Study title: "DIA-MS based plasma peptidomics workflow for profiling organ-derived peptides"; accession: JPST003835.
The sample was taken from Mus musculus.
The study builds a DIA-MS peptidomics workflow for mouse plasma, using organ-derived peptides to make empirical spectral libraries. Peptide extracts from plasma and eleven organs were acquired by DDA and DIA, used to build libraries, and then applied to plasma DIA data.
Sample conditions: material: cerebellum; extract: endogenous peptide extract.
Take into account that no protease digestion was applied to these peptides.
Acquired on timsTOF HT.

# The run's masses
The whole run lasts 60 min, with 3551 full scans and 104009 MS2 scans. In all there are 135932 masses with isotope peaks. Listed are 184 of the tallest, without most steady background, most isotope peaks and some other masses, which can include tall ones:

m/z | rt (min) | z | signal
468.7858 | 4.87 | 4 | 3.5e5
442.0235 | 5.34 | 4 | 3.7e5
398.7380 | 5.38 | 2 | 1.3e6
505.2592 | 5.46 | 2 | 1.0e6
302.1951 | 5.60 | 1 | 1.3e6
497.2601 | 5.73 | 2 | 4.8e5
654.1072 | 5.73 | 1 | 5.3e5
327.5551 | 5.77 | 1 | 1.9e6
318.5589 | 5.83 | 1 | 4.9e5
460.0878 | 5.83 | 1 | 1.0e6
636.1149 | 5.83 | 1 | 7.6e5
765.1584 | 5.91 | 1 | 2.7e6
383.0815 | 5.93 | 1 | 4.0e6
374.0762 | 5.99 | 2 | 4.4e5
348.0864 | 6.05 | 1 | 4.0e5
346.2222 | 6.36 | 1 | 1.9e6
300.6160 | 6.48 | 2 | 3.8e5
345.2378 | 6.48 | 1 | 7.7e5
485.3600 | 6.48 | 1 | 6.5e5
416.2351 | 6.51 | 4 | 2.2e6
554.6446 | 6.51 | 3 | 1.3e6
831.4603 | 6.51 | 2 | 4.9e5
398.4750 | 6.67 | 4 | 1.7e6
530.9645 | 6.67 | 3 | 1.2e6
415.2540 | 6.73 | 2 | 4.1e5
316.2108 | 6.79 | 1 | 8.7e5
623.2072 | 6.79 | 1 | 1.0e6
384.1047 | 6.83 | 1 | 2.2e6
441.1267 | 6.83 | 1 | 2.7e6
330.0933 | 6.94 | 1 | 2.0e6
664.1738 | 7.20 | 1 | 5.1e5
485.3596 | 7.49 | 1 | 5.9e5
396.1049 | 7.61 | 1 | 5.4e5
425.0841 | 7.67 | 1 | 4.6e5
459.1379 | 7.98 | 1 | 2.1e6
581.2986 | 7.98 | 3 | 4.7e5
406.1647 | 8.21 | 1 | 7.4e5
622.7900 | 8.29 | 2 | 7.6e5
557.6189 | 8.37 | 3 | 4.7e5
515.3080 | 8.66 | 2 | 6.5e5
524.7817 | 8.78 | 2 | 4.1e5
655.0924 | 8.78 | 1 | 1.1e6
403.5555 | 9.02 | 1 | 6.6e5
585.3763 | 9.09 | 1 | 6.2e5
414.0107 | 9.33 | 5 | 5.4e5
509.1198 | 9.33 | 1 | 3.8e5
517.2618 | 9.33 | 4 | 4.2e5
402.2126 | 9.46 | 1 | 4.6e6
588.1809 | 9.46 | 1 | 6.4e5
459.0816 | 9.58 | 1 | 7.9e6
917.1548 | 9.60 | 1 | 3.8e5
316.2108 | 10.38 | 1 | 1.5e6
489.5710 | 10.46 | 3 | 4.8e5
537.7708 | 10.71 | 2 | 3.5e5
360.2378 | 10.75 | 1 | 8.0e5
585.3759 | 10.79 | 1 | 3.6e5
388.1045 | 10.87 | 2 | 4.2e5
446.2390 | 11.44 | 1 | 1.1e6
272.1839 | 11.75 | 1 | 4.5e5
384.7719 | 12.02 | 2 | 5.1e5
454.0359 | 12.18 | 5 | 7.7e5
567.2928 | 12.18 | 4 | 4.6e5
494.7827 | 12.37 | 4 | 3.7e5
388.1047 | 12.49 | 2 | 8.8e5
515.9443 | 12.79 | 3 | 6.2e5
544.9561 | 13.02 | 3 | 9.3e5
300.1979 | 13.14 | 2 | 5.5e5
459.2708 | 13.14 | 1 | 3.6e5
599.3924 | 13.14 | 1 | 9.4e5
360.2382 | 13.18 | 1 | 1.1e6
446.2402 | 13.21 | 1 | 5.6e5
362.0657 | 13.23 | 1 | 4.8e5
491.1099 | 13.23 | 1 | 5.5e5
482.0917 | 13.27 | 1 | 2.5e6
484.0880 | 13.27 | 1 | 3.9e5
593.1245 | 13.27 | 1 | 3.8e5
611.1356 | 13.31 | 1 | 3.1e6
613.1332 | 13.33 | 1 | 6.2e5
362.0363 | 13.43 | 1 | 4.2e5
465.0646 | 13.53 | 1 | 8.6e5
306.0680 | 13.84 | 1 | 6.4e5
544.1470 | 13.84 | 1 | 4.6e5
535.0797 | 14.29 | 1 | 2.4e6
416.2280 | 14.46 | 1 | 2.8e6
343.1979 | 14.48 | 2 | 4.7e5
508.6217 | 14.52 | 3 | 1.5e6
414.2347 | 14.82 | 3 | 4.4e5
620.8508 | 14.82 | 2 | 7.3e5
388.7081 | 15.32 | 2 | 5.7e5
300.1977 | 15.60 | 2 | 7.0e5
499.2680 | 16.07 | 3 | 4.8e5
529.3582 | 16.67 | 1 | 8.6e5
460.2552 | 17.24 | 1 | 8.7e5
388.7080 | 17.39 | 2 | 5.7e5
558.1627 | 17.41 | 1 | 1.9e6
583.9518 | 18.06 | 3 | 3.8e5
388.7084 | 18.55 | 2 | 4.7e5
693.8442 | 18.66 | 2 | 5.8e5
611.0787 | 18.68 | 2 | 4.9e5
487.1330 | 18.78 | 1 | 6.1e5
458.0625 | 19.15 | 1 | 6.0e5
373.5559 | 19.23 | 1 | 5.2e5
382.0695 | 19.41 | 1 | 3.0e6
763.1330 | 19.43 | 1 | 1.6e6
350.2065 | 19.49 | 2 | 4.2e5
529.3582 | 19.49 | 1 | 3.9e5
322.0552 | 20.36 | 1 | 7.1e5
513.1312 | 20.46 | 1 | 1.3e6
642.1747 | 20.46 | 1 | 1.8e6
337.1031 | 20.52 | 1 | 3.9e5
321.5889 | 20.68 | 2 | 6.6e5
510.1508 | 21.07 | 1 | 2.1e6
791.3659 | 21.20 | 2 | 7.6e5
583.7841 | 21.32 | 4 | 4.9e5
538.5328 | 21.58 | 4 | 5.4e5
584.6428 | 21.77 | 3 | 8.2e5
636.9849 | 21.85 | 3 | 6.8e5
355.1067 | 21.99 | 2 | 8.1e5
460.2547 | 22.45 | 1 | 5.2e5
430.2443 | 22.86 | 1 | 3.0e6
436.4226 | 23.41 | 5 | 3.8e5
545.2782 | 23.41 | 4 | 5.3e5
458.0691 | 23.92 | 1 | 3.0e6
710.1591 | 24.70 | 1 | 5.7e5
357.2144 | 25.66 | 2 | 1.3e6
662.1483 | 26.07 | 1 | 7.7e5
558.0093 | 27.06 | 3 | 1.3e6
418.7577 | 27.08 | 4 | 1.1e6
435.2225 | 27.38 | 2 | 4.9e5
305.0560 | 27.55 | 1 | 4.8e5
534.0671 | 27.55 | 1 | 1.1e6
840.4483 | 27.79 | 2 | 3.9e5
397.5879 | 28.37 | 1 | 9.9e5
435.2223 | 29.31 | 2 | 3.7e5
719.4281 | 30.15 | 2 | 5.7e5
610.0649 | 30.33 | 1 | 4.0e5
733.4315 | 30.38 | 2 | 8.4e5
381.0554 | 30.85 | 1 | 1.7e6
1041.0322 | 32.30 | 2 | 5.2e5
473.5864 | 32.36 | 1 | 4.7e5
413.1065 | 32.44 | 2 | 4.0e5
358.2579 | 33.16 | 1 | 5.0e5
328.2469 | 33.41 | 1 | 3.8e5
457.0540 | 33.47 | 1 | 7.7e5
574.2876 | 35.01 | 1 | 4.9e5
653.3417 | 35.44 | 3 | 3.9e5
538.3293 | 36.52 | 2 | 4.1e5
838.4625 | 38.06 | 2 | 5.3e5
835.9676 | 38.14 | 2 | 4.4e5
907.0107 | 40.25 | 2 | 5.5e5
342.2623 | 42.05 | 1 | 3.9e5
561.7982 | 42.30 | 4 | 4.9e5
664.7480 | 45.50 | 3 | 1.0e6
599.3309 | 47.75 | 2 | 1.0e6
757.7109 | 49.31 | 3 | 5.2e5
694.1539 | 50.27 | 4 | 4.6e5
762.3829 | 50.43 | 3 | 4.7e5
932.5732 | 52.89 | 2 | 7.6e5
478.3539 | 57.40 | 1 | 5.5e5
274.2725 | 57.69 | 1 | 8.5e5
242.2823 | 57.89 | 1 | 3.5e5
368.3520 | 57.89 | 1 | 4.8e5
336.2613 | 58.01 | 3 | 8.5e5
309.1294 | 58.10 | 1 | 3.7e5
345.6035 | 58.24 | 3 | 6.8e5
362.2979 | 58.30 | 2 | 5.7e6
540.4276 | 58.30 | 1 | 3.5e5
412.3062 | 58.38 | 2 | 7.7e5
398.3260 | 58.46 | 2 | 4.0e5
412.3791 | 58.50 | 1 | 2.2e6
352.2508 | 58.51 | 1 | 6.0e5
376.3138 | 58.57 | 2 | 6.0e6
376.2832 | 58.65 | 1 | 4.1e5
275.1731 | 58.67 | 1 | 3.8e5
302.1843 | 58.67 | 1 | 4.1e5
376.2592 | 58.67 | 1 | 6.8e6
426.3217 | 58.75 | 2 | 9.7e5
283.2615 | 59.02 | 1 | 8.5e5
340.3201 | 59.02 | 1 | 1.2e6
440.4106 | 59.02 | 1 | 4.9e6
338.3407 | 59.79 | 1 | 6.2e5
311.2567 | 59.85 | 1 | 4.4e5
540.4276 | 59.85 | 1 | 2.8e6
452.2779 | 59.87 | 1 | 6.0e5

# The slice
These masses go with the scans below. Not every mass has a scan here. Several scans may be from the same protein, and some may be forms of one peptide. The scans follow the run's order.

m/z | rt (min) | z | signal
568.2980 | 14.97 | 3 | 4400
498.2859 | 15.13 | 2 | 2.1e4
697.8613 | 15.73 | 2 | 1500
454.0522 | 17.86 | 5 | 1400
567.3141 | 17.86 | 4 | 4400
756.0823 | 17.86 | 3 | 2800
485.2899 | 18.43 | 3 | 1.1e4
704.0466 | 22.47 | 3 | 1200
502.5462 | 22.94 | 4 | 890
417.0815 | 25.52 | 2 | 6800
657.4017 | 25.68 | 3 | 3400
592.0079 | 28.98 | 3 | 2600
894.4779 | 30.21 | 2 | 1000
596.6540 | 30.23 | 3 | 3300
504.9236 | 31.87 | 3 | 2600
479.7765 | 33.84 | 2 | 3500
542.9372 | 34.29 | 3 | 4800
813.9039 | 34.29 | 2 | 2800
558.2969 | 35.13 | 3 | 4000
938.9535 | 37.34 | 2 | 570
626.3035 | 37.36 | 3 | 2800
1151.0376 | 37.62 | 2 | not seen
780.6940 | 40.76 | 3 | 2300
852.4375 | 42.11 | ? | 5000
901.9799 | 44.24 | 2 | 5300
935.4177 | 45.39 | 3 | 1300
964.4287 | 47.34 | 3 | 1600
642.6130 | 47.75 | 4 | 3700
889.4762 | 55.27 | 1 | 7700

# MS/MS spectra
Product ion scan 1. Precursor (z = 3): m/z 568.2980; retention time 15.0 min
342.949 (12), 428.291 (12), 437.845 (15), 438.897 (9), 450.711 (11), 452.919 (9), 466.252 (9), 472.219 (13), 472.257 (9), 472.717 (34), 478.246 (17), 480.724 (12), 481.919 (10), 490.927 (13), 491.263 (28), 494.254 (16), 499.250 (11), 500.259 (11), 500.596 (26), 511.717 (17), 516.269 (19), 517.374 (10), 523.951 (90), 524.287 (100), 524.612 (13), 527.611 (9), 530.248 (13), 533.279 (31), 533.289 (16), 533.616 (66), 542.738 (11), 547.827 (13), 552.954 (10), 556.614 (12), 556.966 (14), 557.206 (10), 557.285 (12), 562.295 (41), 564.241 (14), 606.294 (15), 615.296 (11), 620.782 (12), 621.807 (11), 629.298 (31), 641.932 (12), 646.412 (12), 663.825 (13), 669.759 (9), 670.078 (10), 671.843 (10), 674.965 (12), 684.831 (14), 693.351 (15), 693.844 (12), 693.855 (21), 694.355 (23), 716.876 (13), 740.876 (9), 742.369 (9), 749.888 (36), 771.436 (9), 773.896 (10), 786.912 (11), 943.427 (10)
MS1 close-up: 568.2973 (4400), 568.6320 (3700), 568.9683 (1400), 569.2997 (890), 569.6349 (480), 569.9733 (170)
Peak labels: {"y(6)": 646.41, "y(12) 2+": 716.88, "y(13) 2+": 773.90, "y(13) 3+": 516.27, "b(8)": 943.43, "b(8) 2+": 472.22, "b(11) 2+": 629.30, "b(12) 2+": 693.35, "b(13) 2+": 749.89, "y(4)-H2O": 428.29, "b(10)-NH3 2+": 564.24, "b(11)-NH3 2+": 620.78, "b(12)-NH3 2+": 684.83, "b(13)-H2O 2+": 740.88, "precursor-H2O 3+": 562.30, "b(12) 2+ iso1": 693.86, "b(12) 2+ iso2": 694.36}
Proposed sequence: GVNHEKYDNSLKIVS (confidence 99%)
Protein: Glyceraldehyde-3-phosphate dehydrogenase (Gapdh, P16858)

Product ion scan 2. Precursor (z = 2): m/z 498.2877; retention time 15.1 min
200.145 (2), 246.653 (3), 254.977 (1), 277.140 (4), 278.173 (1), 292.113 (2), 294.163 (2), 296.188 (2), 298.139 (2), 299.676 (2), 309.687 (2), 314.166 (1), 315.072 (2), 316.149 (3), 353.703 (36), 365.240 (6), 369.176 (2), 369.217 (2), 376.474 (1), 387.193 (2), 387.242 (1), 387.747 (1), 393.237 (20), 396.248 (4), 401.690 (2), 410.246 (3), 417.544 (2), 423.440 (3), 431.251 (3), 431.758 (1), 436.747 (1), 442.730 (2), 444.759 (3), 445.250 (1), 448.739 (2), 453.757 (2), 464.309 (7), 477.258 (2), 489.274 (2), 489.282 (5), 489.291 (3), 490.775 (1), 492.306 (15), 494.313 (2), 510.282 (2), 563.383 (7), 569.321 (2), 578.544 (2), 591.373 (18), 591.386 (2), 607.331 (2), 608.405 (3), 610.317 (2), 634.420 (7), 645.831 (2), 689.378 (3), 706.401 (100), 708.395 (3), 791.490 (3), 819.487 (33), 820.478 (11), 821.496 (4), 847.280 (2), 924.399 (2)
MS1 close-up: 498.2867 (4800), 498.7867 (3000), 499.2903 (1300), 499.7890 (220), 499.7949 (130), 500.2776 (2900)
Peak labels: {"b(2)": 294.16, "b(3)": 393.24, "b(4)": 492.31, "b(4) 2+": 246.65, "b(5)": 591.37, "b(5) 2+": 296.19, "b(6)": 706.40, "b(6) 2+": 353.70, "b(7)": 819.49, "b(7) 2+": 410.25, "b(8) 2+": 453.76, "y(4)-H2O": 387.19, "b(2)-NH3": 277.14, "b(6)-NH3": 689.38, "b(8)-H2O 2+": 444.76, "b(8)-NH3 2+": 445.25, "a(3)": 365.24, "a(4)": 464.31, "a(7)": 791.49, "precursor-H2O 2+": 489.28, "int DLS-H2O": 298.14, "int DLS": 316.15}
Proposed sequence: RHVVVDLSA (confidence 99%)
Protein: Leucine-rich repeat LGI family member 3 (Lgi3, Q8K406)

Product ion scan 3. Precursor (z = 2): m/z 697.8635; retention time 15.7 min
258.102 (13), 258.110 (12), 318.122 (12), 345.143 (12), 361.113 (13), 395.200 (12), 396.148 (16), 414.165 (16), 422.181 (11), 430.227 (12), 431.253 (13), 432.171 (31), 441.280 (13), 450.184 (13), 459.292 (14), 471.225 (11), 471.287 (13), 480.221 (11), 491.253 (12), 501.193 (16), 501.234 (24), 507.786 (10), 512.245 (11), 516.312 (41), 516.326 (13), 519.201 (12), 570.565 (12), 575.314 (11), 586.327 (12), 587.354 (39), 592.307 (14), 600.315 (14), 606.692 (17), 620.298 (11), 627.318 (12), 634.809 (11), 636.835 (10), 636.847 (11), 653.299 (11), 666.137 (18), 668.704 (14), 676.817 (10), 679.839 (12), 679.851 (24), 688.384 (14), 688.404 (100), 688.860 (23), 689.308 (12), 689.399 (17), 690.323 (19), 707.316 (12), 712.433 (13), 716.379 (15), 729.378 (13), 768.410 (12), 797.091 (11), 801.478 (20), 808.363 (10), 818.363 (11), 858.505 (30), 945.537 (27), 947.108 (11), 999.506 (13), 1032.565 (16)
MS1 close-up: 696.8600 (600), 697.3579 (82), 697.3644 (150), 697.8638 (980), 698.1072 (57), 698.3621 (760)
Peak labels: {"y(5)": 459.29, "y(6)": 516.31, "y(7)": 587.35, "y(8)": 688.40, "y(9)": 801.48, "y(10)": 858.51, "y(11)": 945.54, "y(12)": 1032.57, "b(5)": 450.18, "b(8)": 707.32, "b(9)": 808.36, "y(12)-H2O 2+": 507.79, "b(3)-H2O": 258.11, "b(4)-H2O": 345.14, "b(5)-H2O": 432.17, "b(6)-H2O": 519.20, "b(8)-H2O": 689.31, "precursor-H2O 2+": 688.86}
Proposed sequence: STSSSSGLTAGKIAGA (confidence 99%)
Protein: MICOS complex subunit Mic60 (Immt, Q8CAQ8)

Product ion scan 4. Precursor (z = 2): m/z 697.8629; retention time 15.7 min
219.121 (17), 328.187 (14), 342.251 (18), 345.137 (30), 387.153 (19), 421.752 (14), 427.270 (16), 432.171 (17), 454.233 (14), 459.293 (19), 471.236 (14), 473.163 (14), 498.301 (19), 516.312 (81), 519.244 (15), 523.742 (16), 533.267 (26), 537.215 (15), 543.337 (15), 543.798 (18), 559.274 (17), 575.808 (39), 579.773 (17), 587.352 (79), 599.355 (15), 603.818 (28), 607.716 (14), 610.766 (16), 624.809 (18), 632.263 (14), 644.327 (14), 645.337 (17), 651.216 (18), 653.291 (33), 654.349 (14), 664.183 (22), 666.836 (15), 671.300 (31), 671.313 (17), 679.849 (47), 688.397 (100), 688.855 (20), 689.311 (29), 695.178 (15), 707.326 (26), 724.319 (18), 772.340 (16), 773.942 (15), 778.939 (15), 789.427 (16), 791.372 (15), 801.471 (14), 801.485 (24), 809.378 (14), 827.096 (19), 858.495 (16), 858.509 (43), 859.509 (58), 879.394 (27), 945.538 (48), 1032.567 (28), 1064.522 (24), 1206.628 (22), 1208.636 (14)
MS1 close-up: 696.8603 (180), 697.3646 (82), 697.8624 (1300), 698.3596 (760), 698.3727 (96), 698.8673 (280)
The same precursor as scan 3 and at about the same time. Recurring here: that scan's y(5), y(6), y(7), y(8), y(9), y(10), y(11) and y(12).
Peak labels: {"y(5)": 459.29, "y(6)": 516.31, "y(7)": 587.35, "y(8)": 688.40, "y(9)": 801.49, "y(10)": 858.51, "y(11)": 945.54, "y(12)": 1032.57, "y(14)": 1206.63, "y(14) 2+": 603.82, "y(15) 2+": 654.35, "b(6)": 537.22, "b(8)": 707.33, "b(10)": 879.39, "b(12)": 1064.52, "y(15)-H2O 2+": 645.34, "b(4)-H2O": 345.14, "b(5)-H2O": 432.17, "b(8)-H2O": 689.31, "b(15)-H2O 2+": 644.33, "precursor-H2O 2+": 688.86}
Proposed sequence: STSSSSGLTAGKIAGA (confidence 99%)
Protein: MICOS complex subunit Mic60 (Immt, Q8CAQ8)

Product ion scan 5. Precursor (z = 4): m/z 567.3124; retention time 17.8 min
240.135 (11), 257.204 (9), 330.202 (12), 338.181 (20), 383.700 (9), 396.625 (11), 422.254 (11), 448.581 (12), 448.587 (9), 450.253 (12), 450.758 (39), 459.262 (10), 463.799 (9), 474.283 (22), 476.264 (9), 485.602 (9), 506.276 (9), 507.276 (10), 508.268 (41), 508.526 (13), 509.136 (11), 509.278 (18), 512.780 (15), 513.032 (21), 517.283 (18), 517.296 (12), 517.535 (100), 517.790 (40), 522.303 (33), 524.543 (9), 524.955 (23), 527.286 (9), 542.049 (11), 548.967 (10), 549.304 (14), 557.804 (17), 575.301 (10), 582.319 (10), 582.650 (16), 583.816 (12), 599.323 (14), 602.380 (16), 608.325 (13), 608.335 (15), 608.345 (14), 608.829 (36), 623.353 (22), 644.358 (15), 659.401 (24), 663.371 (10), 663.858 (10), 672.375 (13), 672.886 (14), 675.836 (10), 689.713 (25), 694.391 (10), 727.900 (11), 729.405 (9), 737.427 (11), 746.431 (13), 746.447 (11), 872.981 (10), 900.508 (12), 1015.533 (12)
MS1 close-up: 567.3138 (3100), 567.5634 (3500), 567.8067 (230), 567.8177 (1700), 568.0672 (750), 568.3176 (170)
Peak labels: {"y(3)": 474.28, "y(4)": 602.38, "y(5)": 659.40, "y(5) 2+": 330.20, "y(6)": 746.43, "y(8)": 900.51, "y(8) 2+": 450.76, "y(9)": 1015.53, "y(9) 2+": 508.27, "y(10) 2+": 557.80, "y(11) 2+": 608.33, "y(12) 2+": 672.38, "y(12) 3+": 448.59, "y(14) 3+": 524.96, "y(16) 2+": 872.98, "y(16) 3+": 582.32, "y(19) 4+": 517.28, "y(20) 4+": 542.05, "b(3)": 338.18, "b(5)": 522.30, "b(6)": 623.35, "b(7)": 694.39, "y(6)-NH3": 729.41, "y(11)-H2O 2+": 599.32, "y(12)-H2O 2+": 663.37, "y(12)-NH3 2+": 663.86, "y(13)-NH3 2+": 727.90, "b(10)-H2O 2+": 517.30, "b(10)-NH3 2+": 517.79, "y(16) 3+ iso1": 582.65}
Proposed sequence: TVHAITATQKTVDGPSGKLWR (confidence 99%)
Protein: Glyceraldehyde-3-phosphate dehydrogenase (Gapdh, P16858)

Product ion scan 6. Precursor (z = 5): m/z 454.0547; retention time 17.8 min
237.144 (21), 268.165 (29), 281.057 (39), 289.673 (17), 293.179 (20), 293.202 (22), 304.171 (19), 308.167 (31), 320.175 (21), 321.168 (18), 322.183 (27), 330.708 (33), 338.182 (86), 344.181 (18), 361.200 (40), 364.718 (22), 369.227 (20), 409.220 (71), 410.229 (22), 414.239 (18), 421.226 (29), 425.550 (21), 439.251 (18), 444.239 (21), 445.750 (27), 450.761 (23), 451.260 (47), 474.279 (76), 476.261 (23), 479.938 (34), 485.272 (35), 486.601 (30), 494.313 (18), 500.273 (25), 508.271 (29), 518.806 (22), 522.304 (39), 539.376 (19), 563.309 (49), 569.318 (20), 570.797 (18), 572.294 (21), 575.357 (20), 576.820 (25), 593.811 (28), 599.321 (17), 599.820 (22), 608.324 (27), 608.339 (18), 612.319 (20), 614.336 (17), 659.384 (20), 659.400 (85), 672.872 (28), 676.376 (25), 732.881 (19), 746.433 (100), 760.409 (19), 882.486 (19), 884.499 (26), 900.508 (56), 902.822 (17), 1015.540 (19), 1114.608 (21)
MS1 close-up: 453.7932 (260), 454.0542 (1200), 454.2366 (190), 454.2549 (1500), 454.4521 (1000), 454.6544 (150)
Same neutral mass as scan 5, at another charge and at about the same time. The peaks in common include that scan's y(3), y(5), y(6), y(8), y(8) 2+, y(9), y(9) 2+ and y(11) 2+.
Peak labels: {"y(2)": 361.20, "y(3)": 474.28, "y(5)": 659.40, "y(6)": 746.43, "y(8)": 900.51, "y(8) 2+": 450.76, "y(9)": 1015.54, "y(9) 2+": 508.27, "y(10)": 1114.61, "y(11) 2+": 608.32, "b(3)": 338.18, "b(4)": 409.22, "b(5)": 522.30, "b(11) 2+": 576.82, "y(4)-NH3 2+": 293.18, "y(6)-H2O 2+": 364.72, "y(8)-H2O": 882.49, "y(11)-H2O 2+": 599.32, "y(11)-NH3 2+": 599.82, "b(3)-H2O": 320.18, "b(7)-H2O": 676.38, "a(5)": 494.31}
Proposed sequence: TVHAITATQKTVDGPSGKLWR (confidence 99%)
Protein: Glyceraldehyde-3-phosphate dehydrogenase (Gapdh, P16858)

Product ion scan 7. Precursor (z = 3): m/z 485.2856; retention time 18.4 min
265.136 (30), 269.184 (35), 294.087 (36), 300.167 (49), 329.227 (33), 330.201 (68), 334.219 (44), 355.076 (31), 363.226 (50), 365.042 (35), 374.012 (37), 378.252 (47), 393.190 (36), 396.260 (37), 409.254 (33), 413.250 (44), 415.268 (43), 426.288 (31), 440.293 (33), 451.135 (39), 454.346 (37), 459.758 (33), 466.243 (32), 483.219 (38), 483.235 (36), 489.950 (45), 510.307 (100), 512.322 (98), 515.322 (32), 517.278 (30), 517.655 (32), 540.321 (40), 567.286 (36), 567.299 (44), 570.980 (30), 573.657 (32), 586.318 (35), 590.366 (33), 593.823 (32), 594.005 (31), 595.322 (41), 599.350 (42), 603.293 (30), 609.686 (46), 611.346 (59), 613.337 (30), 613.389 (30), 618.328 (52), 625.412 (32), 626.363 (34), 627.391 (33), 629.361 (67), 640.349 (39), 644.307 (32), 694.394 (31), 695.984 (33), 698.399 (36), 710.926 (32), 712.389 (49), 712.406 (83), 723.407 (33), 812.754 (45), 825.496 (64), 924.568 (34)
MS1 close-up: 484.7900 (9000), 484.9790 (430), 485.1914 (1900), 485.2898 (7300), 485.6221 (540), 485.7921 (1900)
Peak labels: {"y(3)": 330.20, "y(5)": 515.32, "y(6)": 629.36, "y(12) 2+": 627.39, "b(6)": 613.34, "b(7)": 712.41, "b(8)": 825.50, "b(8) 2+": 413.25, "b(12) 2+": 611.35, "y(4)-H2O": 440.29, "b(5)-NH3": 483.22, "b(6)-H2O": 595.32, "b(7)-H2O": 694.39, "int KLVI": 454.35}
Proposed sequence: AENGKLVINGKPIT (confidence 99%)
Protein: Glyceraldehyde-3-phosphate dehydrogenase (Gapdh, P16858)

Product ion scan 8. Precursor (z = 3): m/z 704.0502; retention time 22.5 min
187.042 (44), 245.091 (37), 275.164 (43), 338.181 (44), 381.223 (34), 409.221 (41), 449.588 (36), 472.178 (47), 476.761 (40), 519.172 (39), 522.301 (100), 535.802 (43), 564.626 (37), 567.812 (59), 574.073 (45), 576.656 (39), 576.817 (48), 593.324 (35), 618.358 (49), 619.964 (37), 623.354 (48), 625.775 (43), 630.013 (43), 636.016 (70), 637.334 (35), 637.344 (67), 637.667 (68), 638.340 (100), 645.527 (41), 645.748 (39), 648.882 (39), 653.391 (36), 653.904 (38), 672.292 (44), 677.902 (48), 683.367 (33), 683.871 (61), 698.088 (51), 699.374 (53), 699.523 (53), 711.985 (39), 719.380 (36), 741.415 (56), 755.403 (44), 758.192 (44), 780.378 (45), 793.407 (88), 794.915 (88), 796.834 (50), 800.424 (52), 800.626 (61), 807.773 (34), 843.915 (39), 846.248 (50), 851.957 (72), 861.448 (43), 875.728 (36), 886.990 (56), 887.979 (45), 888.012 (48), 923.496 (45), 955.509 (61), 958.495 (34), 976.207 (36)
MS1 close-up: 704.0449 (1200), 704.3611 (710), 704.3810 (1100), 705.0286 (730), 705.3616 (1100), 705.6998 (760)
Against scan 5, the neutral mass is about 156.09 Da lighter. The peaks in common include that scan's b(3), b(5) and b(6).
Peak labels: {"y(9)": 958.50, "y(15) 2+": 794.92, "y(17) 2+": 886.99, "y(18) 2+": 955.51, "y(18) 3+": 637.34, "b(3)": 338.18, "b(4)": 409.22, "b(5)": 522.30, "b(6)": 623.35, "b(9)": 923.50, "b(11) 2+": 576.82, "b(13) 2+": 683.87, "b(11)-H2O 2+": 567.81, "b(18)-H2O 2+": 887.98, "a(4)": 381.22}
Proposed sequence: TVHAITATQKTVDGPSGKLW (confidence 90%)
Protein: Glyceraldehyde-3-phosphate dehydrogenase (Gapdh, P16858)

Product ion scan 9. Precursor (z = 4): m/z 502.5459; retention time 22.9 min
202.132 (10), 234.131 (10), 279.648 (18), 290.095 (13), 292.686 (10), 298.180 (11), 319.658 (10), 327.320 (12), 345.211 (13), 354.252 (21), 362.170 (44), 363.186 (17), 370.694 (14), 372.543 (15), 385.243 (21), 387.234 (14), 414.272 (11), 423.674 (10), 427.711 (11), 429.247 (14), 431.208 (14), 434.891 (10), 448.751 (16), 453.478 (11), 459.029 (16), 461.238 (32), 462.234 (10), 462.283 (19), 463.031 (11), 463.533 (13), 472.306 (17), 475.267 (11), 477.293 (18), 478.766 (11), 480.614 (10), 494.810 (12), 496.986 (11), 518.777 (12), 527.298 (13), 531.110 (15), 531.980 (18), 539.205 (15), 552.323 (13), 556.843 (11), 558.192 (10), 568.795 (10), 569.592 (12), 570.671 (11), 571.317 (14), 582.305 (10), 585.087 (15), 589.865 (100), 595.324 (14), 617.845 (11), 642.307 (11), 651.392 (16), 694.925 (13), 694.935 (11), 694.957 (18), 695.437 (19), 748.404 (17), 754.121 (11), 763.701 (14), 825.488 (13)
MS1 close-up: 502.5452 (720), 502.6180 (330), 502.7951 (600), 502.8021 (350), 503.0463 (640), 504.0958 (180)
Peak labels: {"y(4)": 414.27, "y(8)": 825.49, "y(9) 2+": 477.29, "y(11) 2+": 589.87, "y(13) 2+": 694.94, "y(17) 4+": 463.03, "b(15) 3+": 531.98}
Proposed sequence: SAPYTVPLPKKPVQSGPLK (confidence 90%)
Protein: MICOS complex subunit Mic60 (Immt, Q8CAQ8)

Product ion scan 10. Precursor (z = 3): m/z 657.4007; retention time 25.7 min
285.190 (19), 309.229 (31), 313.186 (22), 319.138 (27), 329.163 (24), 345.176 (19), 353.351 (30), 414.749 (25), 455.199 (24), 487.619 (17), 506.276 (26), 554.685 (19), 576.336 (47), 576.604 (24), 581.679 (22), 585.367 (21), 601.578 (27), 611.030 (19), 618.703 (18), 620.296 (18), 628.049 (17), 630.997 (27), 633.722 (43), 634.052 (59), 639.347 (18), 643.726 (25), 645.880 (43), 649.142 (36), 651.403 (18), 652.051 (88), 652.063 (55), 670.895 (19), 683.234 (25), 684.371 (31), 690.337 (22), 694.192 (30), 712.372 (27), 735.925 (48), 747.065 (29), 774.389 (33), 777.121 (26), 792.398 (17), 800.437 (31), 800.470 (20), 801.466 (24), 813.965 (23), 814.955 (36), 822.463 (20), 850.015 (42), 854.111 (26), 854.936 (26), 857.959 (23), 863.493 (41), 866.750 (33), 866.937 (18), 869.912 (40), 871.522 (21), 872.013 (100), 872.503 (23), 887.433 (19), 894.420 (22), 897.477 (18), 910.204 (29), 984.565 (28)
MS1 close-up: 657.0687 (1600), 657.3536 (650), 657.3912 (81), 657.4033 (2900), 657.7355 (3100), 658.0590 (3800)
Peak labels: {"y(11) 2+": 585.37, "y(17) 2+": 872.01, "y(17) 3+": 581.68, "b(8)": 801.47, "b(13) 2+": 670.90, "y(14)-NH3 2+": 735.93, "y(16)-NH3 2+": 813.97, "y(17)-NH3 2+": 863.49, "b(3)-H2O": 309.23, "precursor-H2O 3+": 651.40}
Proposed sequence: VKVGVNGFGRIGRLVTRAA (confidence 60%)
Protein: Glyceraldehyde-3-phosphate dehydrogenase (Gapdh, P16858), if the peptide is right

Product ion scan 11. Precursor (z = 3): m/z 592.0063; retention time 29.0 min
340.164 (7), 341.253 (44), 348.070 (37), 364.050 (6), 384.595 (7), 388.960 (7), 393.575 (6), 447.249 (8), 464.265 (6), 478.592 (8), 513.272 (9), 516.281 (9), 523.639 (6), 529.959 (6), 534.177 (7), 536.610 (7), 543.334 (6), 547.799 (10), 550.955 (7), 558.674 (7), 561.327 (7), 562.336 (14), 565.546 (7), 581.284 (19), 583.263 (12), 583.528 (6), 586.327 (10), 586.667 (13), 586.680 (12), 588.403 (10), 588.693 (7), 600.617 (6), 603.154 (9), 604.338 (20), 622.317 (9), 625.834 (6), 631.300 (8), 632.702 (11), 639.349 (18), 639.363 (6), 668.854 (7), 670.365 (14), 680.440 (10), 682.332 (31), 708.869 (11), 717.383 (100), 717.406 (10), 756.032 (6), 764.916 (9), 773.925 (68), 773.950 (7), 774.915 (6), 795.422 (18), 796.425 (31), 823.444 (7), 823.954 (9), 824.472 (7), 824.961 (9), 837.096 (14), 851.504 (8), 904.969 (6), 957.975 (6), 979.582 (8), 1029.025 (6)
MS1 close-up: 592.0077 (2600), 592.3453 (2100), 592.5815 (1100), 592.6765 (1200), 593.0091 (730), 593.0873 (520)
Peak labels: {"y(5)": 581.28, "y(6)": 682.33, "y(7)": 795.42, "y(10) 2+": 547.80, "y(11) 2+": 604.34, "y(12) 2+": 668.85, "y(13) 2+": 717.38, "y(13) 3+": 478.59, "y(14) 2+": 773.93, "y(15) 2+": 823.44, "b(3)": 341.25, "b(6)": 680.44, "b(8)": 851.50, "b(9)": 979.58, "y(13)-NH3 2+": 708.87, "y(14)-H2O 2+": 764.92, "precursor-NH3 3+": 586.33, "int PELNGK": 639.35, "precursor-NH3 3+ iso1": 586.67}
Proposed sequence: KVIPELNGKLTGMAFR (confidence 99%)
Protein: Glyceraldehyde-3-phosphate dehydrogenase (Gapdh, P16858)

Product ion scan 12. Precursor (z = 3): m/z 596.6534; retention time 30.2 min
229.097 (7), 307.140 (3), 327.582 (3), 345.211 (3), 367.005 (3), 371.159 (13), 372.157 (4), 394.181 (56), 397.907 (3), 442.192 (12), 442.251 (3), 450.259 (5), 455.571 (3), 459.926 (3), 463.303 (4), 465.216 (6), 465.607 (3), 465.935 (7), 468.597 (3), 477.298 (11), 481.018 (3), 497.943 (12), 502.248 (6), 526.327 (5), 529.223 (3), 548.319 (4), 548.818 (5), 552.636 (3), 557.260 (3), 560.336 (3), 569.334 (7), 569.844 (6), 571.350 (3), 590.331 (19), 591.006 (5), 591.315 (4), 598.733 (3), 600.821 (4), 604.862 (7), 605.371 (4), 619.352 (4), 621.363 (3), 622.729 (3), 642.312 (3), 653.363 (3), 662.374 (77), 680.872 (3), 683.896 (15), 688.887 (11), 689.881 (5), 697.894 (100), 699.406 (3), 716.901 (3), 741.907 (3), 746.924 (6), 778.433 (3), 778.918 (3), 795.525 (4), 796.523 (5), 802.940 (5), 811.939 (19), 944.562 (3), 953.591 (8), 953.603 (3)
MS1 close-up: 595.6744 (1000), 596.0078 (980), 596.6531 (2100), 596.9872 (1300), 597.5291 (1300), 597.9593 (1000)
Peak labels: {"y(3)": 394.18, "y(4)": 465.22, "b(8)": 795.53, "b(10)": 953.59, "b(10) 2+": 477.30, "b(13) 2+": 604.86, "b(14) 2+": 662.37, "b(15) 2+": 697.89, "b(17) 2+": 811.94, "b(12)-H2O 2+": 560.34, "b(14)-H2O 2+": 653.36, "b(15)-H2O 2+": 688.89, "b(17)-H2O 2+": 802.94, "int PSAD": 371.16, "int PSADA": 442.19}
Proposed sequence: GGAKRVIISAPSADAPMF (confidence 90%)
Protein: Glyceraldehyde-3-phosphate dehydrogenase (Gapdh, P16858)

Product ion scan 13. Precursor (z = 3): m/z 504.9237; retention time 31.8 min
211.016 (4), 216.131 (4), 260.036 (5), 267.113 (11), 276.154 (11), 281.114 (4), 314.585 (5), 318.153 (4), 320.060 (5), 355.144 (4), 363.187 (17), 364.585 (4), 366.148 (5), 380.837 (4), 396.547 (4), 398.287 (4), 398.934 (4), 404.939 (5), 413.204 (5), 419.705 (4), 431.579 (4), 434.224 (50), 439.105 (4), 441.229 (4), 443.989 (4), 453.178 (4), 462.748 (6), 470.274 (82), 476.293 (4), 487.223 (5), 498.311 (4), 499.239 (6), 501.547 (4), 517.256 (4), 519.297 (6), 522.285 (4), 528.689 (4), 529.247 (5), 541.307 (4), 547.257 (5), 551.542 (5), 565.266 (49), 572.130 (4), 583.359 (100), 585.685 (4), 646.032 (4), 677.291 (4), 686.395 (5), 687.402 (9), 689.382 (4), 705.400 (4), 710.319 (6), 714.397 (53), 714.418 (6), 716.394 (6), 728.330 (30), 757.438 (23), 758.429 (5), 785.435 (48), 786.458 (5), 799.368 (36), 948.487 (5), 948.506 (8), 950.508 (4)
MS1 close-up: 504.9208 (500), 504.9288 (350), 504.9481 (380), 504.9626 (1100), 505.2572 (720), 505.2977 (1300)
Peak labels: {"y(2)": 276.15, "y(3)": 363.19, "y(4)": 434.22, "y(5)": 565.27, "y(6)": 728.33, "y(7)": 799.37, "b(4)": 470.27, "b(5)": 583.36, "b(6)": 714.40, "b(7)": 785.44, "b(8)": 948.51, "y(5)-H2O": 547.26, "y(6)-H2O": 710.32, "a(7)": 757.44, "int MAY": 366.15, "int YMAS": 453.18}
Proposed sequence: RVVDLMAYMASKE (confidence 99%)
Protein: Glyceraldehyde-3-phosphate dehydrogenase (Gapdh, P16858)

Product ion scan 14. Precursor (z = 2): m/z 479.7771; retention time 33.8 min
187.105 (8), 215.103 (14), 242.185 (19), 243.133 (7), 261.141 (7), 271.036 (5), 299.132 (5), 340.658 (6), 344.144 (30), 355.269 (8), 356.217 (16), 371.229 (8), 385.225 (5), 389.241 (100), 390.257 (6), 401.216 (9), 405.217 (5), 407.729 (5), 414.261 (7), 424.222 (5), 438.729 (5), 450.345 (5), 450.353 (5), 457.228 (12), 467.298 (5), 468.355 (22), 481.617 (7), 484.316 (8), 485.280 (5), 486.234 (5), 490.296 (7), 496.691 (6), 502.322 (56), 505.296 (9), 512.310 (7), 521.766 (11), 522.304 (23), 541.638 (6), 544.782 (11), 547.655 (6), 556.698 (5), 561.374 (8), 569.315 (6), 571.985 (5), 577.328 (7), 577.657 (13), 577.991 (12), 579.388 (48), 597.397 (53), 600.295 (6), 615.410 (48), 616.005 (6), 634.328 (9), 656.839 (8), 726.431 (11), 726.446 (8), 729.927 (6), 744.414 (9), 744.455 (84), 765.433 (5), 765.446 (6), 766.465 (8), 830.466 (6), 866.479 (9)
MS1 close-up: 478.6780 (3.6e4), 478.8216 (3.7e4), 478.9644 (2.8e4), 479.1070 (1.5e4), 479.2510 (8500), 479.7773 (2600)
Peak labels: {"y(2)": 261.14, "y(3)": 389.24, "y(4)": 502.32, "y(5)": 615.41, "y(6)": 744.46, "b(2)": 215.10, "b(3)": 344.14, "b(4)": 457.23, "y(2)-H2O": 243.13, "y(3)-H2O": 371.23, "y(4)-H2O": 484.32, "y(5)-H2O": 597.40, "y(6)-H2O": 726.45, "a(2)": 187.11, "int LK": 242.19, "int LLK": 355.27, "int ELL": 356.22, "int LLKL": 468.36}
Proposed sequence: DVELLKLE (confidence 99%)
Protein: Peptidyl-prolyl cis-trans isomerase FKBP1A (Fkbp1a, P26883)

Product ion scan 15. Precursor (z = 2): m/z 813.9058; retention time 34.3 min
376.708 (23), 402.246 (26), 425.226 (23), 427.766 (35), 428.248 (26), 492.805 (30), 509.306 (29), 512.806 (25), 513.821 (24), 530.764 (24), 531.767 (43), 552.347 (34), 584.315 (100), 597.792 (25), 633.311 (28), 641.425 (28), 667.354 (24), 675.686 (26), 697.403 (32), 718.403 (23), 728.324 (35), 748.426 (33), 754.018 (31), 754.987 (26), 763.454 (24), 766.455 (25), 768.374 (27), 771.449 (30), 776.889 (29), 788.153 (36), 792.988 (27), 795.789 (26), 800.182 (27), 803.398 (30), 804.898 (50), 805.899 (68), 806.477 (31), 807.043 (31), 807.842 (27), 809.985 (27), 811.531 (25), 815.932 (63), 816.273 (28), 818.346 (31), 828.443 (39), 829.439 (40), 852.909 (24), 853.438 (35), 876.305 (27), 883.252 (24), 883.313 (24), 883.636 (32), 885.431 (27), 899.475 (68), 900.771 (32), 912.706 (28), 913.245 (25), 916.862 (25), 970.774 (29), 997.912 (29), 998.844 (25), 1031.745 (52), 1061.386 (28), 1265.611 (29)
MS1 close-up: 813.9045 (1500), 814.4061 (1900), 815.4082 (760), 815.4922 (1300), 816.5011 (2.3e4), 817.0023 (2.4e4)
Against scan 13, this peptide measures about 114.05 Da heavier. The peaks in common include that scan's y(6). Moved by the same mass: scan 13's b(4) to 584.32 (b(5) here), b(5) to 697.40 (b(6) here), b(6) to 828.44 (b(7) here), b(7) to 899.48 (b(8) here).
Peak labels: {"y(6)": 728.32, "b(5)": 584.32, "b(6)": 697.40, "b(7)": 828.44, "b(8)": 899.48, "b(9) 2+": 531.77, "precursor-H2O 2+": 804.90, "b(7) iso1": 829.44}
Proposed sequence: NRVVDLMAYMASKE (confidence 90%)
Protein: Glyceraldehyde-3-phosphate dehydrogenase (Gapdh, P16858)

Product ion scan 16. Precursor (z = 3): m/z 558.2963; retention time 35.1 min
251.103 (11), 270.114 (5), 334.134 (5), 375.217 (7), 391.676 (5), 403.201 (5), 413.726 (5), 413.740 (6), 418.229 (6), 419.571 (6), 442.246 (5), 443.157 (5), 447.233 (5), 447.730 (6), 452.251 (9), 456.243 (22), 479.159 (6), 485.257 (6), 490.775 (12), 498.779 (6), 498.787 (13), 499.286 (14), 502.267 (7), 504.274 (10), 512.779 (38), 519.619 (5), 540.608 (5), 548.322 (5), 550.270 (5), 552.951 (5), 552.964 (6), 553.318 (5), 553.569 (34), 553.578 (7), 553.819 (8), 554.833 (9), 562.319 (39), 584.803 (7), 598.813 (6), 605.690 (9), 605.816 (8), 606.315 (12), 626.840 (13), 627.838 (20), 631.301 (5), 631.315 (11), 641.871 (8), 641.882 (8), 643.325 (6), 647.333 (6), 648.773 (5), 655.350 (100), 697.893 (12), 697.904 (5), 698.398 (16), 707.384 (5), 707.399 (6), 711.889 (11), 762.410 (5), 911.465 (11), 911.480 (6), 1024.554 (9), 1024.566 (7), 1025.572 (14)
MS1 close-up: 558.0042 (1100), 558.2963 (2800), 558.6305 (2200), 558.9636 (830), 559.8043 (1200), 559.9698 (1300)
Peak labels: {"y(2)": 251.10, "y(7)": 762.41, "b(6)": 707.38, "b(8)": 911.48, "b(8) 2+": 456.24, "b(9)": 1024.55, "b(9) 2+": 512.78, "b(10) 2+": 562.32, "b(11) 2+": 626.84, "b(12) 2+": 655.35, "b(13) 2+": 711.89, "y(4)-H2O": 403.20, "y(6)-H2O": 631.32, "b(8)-H2O 2+": 447.23, "b(8)-NH3 2+": 447.73, "b(9)-NH3 2+": 504.27, "b(10)-H2O 2+": 553.32}
Proposed sequence: KVIHDNFGIVEGLMT (confidence 99%)
Protein: Glyceraldehyde-3-phosphate dehydrogenase (Gapdh, P16858)

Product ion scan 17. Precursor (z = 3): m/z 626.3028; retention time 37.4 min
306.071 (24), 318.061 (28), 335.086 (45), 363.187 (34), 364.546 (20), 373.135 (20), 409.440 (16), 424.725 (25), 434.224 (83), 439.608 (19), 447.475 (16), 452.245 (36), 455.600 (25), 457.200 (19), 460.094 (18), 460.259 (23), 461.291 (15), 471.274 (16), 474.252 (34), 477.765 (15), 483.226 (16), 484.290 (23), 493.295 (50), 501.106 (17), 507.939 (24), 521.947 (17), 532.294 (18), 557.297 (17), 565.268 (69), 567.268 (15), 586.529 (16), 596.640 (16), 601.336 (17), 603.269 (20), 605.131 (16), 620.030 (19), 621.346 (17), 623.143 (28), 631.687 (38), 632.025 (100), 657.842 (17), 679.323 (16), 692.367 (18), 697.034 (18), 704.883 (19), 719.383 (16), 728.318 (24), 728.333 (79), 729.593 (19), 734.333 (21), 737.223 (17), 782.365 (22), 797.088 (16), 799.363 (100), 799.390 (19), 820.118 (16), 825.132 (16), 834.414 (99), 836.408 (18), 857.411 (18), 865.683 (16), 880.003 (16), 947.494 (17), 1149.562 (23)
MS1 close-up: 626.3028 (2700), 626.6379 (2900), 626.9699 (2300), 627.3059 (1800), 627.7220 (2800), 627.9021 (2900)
Relative to scan 15, this peptide measures about 250.09 Da heavier. Shared peaks include scan 15's y(6). Moved by the same mass: scan 15's b(5) to 834.41 (b(7) here), b(6) to 947.49 (b(8) here), b(8) to 1149.56 (b(10) here).
Peak labels: {"y(3)": 363.19, "y(4)": 434.22, "y(5)": 565.27, "y(6)": 728.33, "y(7)": 799.36, "y(15) 2+": 857.41, "b(6)": 719.38, "b(7)": 834.41, "b(8)": 947.49, "b(8) 2+": 474.25, "b(10)": 1149.56, "y(8)-NH3 2+": 457.20}
Proposed sequence: YSNRVVDLMAYMASKE (confidence 99%)
Protein: Glyceraldehyde-3-phosphate dehydrogenase (Gapdh, P16858)

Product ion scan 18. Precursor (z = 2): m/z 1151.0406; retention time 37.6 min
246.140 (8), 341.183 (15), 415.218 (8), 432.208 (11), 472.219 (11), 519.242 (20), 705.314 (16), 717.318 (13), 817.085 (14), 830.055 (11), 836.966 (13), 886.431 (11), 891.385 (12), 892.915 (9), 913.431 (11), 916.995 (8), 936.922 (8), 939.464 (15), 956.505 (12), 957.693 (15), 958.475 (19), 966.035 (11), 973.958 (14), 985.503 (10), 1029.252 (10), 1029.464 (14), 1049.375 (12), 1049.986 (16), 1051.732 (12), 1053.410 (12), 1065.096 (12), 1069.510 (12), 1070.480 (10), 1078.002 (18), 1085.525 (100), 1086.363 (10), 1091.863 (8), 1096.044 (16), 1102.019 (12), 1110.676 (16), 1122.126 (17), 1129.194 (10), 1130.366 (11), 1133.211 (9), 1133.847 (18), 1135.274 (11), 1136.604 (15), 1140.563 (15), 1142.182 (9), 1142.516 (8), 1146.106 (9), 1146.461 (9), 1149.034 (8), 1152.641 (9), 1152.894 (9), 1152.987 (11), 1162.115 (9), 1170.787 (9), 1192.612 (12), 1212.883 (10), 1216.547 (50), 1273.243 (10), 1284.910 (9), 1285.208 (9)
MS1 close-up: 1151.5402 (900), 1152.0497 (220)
Peak labels: {"y(4)": 432.21, "y(5)": 519.24, "y(6)": 705.31, "y(8)": 891.39, "y(11)": 1216.55, "b(4)": 341.18, "b(9)": 886.43, "b(11)": 1085.53, "b(10)-H2O": 939.46, "precursor-NH3 2+": 1142.52, "int VADW": 472.22}
Proposed sequence: TAPAPEFTAAQPEVADWSEGVQ (confidence 90%)
Protein: Small ribosomal subunit protein uS2 (Rpsa, P14206)

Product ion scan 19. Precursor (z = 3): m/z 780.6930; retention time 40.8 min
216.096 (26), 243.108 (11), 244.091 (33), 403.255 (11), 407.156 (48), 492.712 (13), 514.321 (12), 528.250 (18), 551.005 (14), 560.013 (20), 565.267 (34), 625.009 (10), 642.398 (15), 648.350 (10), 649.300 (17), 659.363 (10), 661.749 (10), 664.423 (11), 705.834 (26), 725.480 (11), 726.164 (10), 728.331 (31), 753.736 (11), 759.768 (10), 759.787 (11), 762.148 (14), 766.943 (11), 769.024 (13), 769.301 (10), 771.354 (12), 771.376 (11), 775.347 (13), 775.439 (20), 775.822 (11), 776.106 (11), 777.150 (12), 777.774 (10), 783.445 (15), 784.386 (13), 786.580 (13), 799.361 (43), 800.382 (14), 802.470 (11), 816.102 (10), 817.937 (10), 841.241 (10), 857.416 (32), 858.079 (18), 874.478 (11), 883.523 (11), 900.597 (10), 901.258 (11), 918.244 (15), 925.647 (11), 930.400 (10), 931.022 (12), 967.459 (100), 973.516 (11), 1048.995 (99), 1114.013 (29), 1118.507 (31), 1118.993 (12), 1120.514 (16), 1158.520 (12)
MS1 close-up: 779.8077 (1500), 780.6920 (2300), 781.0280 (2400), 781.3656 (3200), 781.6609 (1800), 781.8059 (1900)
Compared with scan 17, the neutral mass is about 463.17 Da heavier. Shared peaks include that scan's y(5), y(6), y(7) and y(15) 2+. Moved by the same mass, divided by the ion's charge: that scan's b(8) 2+ to 705.83 (b(12) 2+ here).
Peak labels: {"y(5)": 565.27, "y(6)": 728.33, "y(7)": 799.36, "y(8)": 930.40, "y(10)": 1158.52, "y(15) 2+": 857.42, "y(17) 2+": 967.46, "y(18) 2+": 1049.00, "b(2)": 244.09, "b(3)": 407.16, "b(8) 2+": 492.71, "b(11) 2+": 649.30, "b(12) 2+": 705.83, "b(13) 2+": 771.35, "a(2)": 216.10}
Proposed sequence: NEYGYSNRVVDLMAYMASKE (confidence 99%)
Protein: Glyceraldehyde-3-phosphate dehydrogenase (Gapdh, P16858)

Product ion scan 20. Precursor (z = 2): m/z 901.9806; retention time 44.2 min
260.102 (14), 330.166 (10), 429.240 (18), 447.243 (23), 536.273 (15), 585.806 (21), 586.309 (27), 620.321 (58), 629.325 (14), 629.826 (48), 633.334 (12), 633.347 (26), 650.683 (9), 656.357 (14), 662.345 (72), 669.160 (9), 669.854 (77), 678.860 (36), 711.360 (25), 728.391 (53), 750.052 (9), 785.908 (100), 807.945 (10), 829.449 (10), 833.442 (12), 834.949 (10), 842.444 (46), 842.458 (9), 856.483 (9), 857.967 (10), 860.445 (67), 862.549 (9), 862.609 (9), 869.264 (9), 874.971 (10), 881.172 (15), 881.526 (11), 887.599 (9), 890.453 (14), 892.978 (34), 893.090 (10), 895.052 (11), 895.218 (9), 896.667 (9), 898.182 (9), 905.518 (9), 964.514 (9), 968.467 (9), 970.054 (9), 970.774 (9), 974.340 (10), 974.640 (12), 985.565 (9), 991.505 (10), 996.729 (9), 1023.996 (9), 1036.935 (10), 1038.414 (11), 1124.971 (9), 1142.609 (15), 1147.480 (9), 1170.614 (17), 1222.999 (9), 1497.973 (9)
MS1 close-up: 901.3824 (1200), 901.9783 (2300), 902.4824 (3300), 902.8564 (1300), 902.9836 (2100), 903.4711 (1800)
Peak labels: {"y(4)": 447.24, "y(6)": 633.35, "y(15) 2+": 807.95, "b(3)": 260.10, "b(6)": 662.35, "b(8)": 860.45, "b(10) 2+": 536.27, "b(11)": 1170.61, "b(11) 2+": 585.81, "b(12) 2+": 629.33, "b(13) 2+": 678.86, "b(14) 2+": 728.39, "b(15) 2+": 785.91, "b(16) 2+": 842.44, "y(3)-H2O": 330.17, "y(4)-H2O": 429.24, "b(12)-H2O 2+": 620.32, "b(13)-H2O 2+": 669.85, "b(16)-H2O 2+": 833.44, "a(11)": 1142.61, "precursor-H2O 2+": 892.98, "b(11) 2+ iso1": 586.31}
Proposed sequence: GMAFRVPTPNVSVVDLT (confidence 99%)
Protein: Glyceraldehyde-3-phosphate dehydrogenase (Gapdh, P16858) (or a close relative)

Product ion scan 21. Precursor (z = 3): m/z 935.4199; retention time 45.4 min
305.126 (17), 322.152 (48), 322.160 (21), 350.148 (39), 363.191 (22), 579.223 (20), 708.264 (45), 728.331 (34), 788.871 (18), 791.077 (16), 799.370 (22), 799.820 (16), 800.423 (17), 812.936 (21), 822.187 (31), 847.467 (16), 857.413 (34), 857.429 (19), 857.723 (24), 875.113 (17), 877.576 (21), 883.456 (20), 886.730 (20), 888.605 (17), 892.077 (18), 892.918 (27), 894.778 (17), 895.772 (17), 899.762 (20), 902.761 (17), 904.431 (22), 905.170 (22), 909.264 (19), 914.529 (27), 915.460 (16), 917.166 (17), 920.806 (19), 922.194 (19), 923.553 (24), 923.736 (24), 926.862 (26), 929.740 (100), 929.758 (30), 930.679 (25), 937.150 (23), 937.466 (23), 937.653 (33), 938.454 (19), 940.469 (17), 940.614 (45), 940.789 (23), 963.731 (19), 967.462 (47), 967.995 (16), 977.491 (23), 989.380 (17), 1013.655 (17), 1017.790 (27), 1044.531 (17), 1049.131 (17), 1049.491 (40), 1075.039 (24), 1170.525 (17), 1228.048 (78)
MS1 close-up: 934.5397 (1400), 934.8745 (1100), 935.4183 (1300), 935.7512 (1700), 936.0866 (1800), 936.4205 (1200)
Compared with scan 19, the neutral mass is about 464.18 Da heavier. Recurring here: that scan's y(6), y(7), y(15) 2+ and y(17) 2+. Moved by the same mass: that scan's b(2) to 708.26 (b(5) here).
Peak labels: {"y(3)": 363.19, "y(6)": 728.33, "y(7)": 799.37, "y(15) 2+": 857.41, "y(17) 2+": 967.46, "y(20) 2+": 1170.53, "y(21) 2+": 1228.05, "b(2)": 350.15, "b(4)": 579.22, "b(5)": 708.26, "a(2)": 322.15, "precursor-NH3 3+": 929.74}
Proposed sequence: WYDNEYGYSNRVVDLMAYMASKE (confidence 90%)
Protein: Glyceraldehyde-3-phosphate dehydrogenase (Gapdh, P16858)

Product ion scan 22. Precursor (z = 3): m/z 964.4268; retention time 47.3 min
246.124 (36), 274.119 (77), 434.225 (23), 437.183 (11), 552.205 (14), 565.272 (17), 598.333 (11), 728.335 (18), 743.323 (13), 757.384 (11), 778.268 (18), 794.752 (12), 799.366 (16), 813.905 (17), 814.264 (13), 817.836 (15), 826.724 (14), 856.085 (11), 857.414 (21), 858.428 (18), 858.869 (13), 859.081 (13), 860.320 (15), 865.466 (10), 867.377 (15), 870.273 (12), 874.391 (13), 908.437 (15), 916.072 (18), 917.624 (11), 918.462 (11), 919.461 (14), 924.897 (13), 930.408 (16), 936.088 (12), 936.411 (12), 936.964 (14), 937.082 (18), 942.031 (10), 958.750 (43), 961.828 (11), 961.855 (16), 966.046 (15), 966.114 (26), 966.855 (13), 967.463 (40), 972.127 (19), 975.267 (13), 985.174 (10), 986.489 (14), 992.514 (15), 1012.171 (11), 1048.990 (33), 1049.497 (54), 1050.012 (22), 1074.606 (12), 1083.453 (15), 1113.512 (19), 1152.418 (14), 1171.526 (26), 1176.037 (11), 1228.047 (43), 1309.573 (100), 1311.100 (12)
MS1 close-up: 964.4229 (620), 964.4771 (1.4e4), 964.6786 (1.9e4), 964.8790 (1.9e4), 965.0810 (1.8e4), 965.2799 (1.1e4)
Compared with scan 21, this peptide measures about 87.02 Da heavier. Shared peaks include that scan's y(6), y(7), y(15) 2+, y(17) 2+ and y(21) 2+.
Peak labels: {"y(4)": 434.23, "y(5)": 565.27, "y(6)": 728.34, "y(7)": 799.37, "y(8)": 930.41, "y(14) 2+": 813.91, "y(15) 2+": 857.41, "y(17) 2+": 967.46, "y(18) 2+": 1048.99, "y(19) 2+": 1113.51, "y(21) 2+": 1228.05, "y(22) 2+": 1309.57, "b(2)": 274.12, "b(3)": 437.18, "b(4)": 552.21, "b(13) 2+": 817.84, "b(14) 2+": 867.38, "b(15) 2+": 924.90, "b(6)-NH3": 778.27, "b(14)-NH3 2+": 858.87, "a(2)": 246.12, "precursor-NH3 3+": 958.75, "y(18) 2+ iso1": 1049.50}
Proposed sequence: SWYDNEYGYSNRVVDLMAYMASKE (confidence 99%)
Protein: Glyceraldehyde-3-phosphate dehydrogenase (Gapdh, P16858)

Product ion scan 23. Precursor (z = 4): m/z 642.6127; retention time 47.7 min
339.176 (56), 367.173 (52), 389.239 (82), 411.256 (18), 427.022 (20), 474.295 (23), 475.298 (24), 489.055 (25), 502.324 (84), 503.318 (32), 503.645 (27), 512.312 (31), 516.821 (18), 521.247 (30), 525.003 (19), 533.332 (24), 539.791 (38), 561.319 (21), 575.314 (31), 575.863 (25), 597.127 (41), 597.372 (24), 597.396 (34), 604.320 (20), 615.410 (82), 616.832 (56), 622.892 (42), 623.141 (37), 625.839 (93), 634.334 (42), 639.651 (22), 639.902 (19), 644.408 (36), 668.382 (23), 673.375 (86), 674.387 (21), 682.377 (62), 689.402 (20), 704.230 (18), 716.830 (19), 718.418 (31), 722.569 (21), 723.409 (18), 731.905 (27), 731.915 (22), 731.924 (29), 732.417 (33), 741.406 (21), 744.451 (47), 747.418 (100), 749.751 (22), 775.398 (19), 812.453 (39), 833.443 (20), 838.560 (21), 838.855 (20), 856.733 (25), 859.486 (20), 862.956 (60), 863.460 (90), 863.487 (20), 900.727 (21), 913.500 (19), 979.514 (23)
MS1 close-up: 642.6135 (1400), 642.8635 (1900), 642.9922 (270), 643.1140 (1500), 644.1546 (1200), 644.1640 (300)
Compared with scan 14, the neutral mass is about 1608.88 Da heavier. Shared peaks include that scan's y(3), y(4), y(5) and y(6).
Peak labels: {"y(3)": 389.24, "y(4)": 502.32, "y(5)": 615.41, "y(6)": 744.45, "b(4)": 367.17, "b(6)": 521.25, "b(7)": 634.33, "b(8)": 747.42, "b(11) 2+": 539.79, "b(12) 2+": 575.31, "b(13) 2+": 625.84, "b(14) 2+": 682.38, "b(15) 2+": 731.92, "b(17) 2+": 862.96, "y(5)-H2O": 597.40, "b(13)-H2O 2+": 616.83, "b(14)-H2O 2+": 673.38, "a(4)": 339.18, "b(15) 2+ iso1": 732.42, "b(17) 2+ iso1": 863.46}
Proposed sequence: ATGHPGIIPPHATLVFDVELLKLE (confidence 99%)
Protein: Peptidyl-prolyl cis-trans isomerase FKBP1A (Fkbp1a, P26883)

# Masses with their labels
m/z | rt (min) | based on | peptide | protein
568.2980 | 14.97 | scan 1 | GVNHEKYDNSLKIVS | Gapdh
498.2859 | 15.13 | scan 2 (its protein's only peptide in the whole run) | RHVVVDLSA | Lgi3 (rests on one peptide)
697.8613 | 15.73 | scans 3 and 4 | STSSSSGLTAGKIAGA | Immt
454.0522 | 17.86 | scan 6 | TVHAITATQKTVDGPSGKLWR | Gapdh
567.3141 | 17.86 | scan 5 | TVHAITATQKTVDGPSGKLWR | Gapdh
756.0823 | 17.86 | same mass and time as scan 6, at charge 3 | TVHAITATQKTVDGPSGKLWR | Gapdh
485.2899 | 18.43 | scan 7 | AENGKLVINGKPIT | Gapdh
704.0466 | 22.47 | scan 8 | TVHAITATQKTVDGPSGKLW | Gapdh
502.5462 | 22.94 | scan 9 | SAPYTVPLPKKPVQSGPLK | Immt
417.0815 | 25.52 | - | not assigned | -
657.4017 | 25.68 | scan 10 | VKVGVNGFGRIGRLVTRAA (uncertain) | Gapdh, if the peptide is right
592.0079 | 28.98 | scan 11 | KVIPELNGKLTGMAFR | Gapdh
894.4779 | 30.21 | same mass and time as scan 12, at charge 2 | GGAKRVIISAPSADAPMF | Gapdh
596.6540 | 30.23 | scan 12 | GGAKRVIISAPSADAPMF | Gapdh
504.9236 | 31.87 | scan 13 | RVVDLMAYMASKE | Gapdh
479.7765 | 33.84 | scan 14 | DVELLKLE | Fkbp1a
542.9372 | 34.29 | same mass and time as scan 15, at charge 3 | NRVVDLMAYMASKE | Gapdh
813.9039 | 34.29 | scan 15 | NRVVDLMAYMASKE | Gapdh
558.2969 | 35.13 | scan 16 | KVIHDNFGIVEGLMT | Gapdh
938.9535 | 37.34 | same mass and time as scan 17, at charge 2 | YSNRVVDLMAYMASKE | Gapdh
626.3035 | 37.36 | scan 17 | YSNRVVDLMAYMASKE | Gapdh
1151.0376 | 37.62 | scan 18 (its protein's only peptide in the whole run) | TAPAPEFTAAQPEVADWSEGVQ | Rpsa (rests on one peptide)
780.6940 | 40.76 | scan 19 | NEYGYSNRVVDLMAYMASKE | Gapdh
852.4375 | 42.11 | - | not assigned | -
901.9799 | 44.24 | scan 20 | GMAFRVPTPNVSVVDLT | Gapdh (or a close relative)
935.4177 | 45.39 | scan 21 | WYDNEYGYSNRVVDLMAYMASKE | Gapdh
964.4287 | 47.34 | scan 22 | SWYDNEYGYSNRVVDLMAYMASKE | Gapdh
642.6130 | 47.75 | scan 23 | ATGHPGIIPPHATLVFDVELLKLE | Fkbp1a
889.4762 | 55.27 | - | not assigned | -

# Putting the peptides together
- Scans 1, 5, 6, 7, 8, 11, 12, 13, 15, 16, 17, 19, 20, 21 and 22: 14 peptides of Glyceraldehyde-3-phosphate dehydrogenase (Gapdh, P16858). These scans cover residues 60-73, 112-129, 132-146, 160-195, 217-244 and 310-333 of its 333 residues. 1 of the peptides could also come from a close relative. Scan 10 may belong here too.
- Scans 3, 4 and 9: 2 peptides of MICOS complex subunit Mic60 (Immt, Q8CAQ8). These scans cover residues 34-49 and 92-110 of its 757 residues.
- Scans 14 and 23: 2 peptides of Peptidyl-prolyl cis-trans isomerase FKBP1A (Fkbp1a, P26883). These scans cover residues 85-108 of its 108 residues.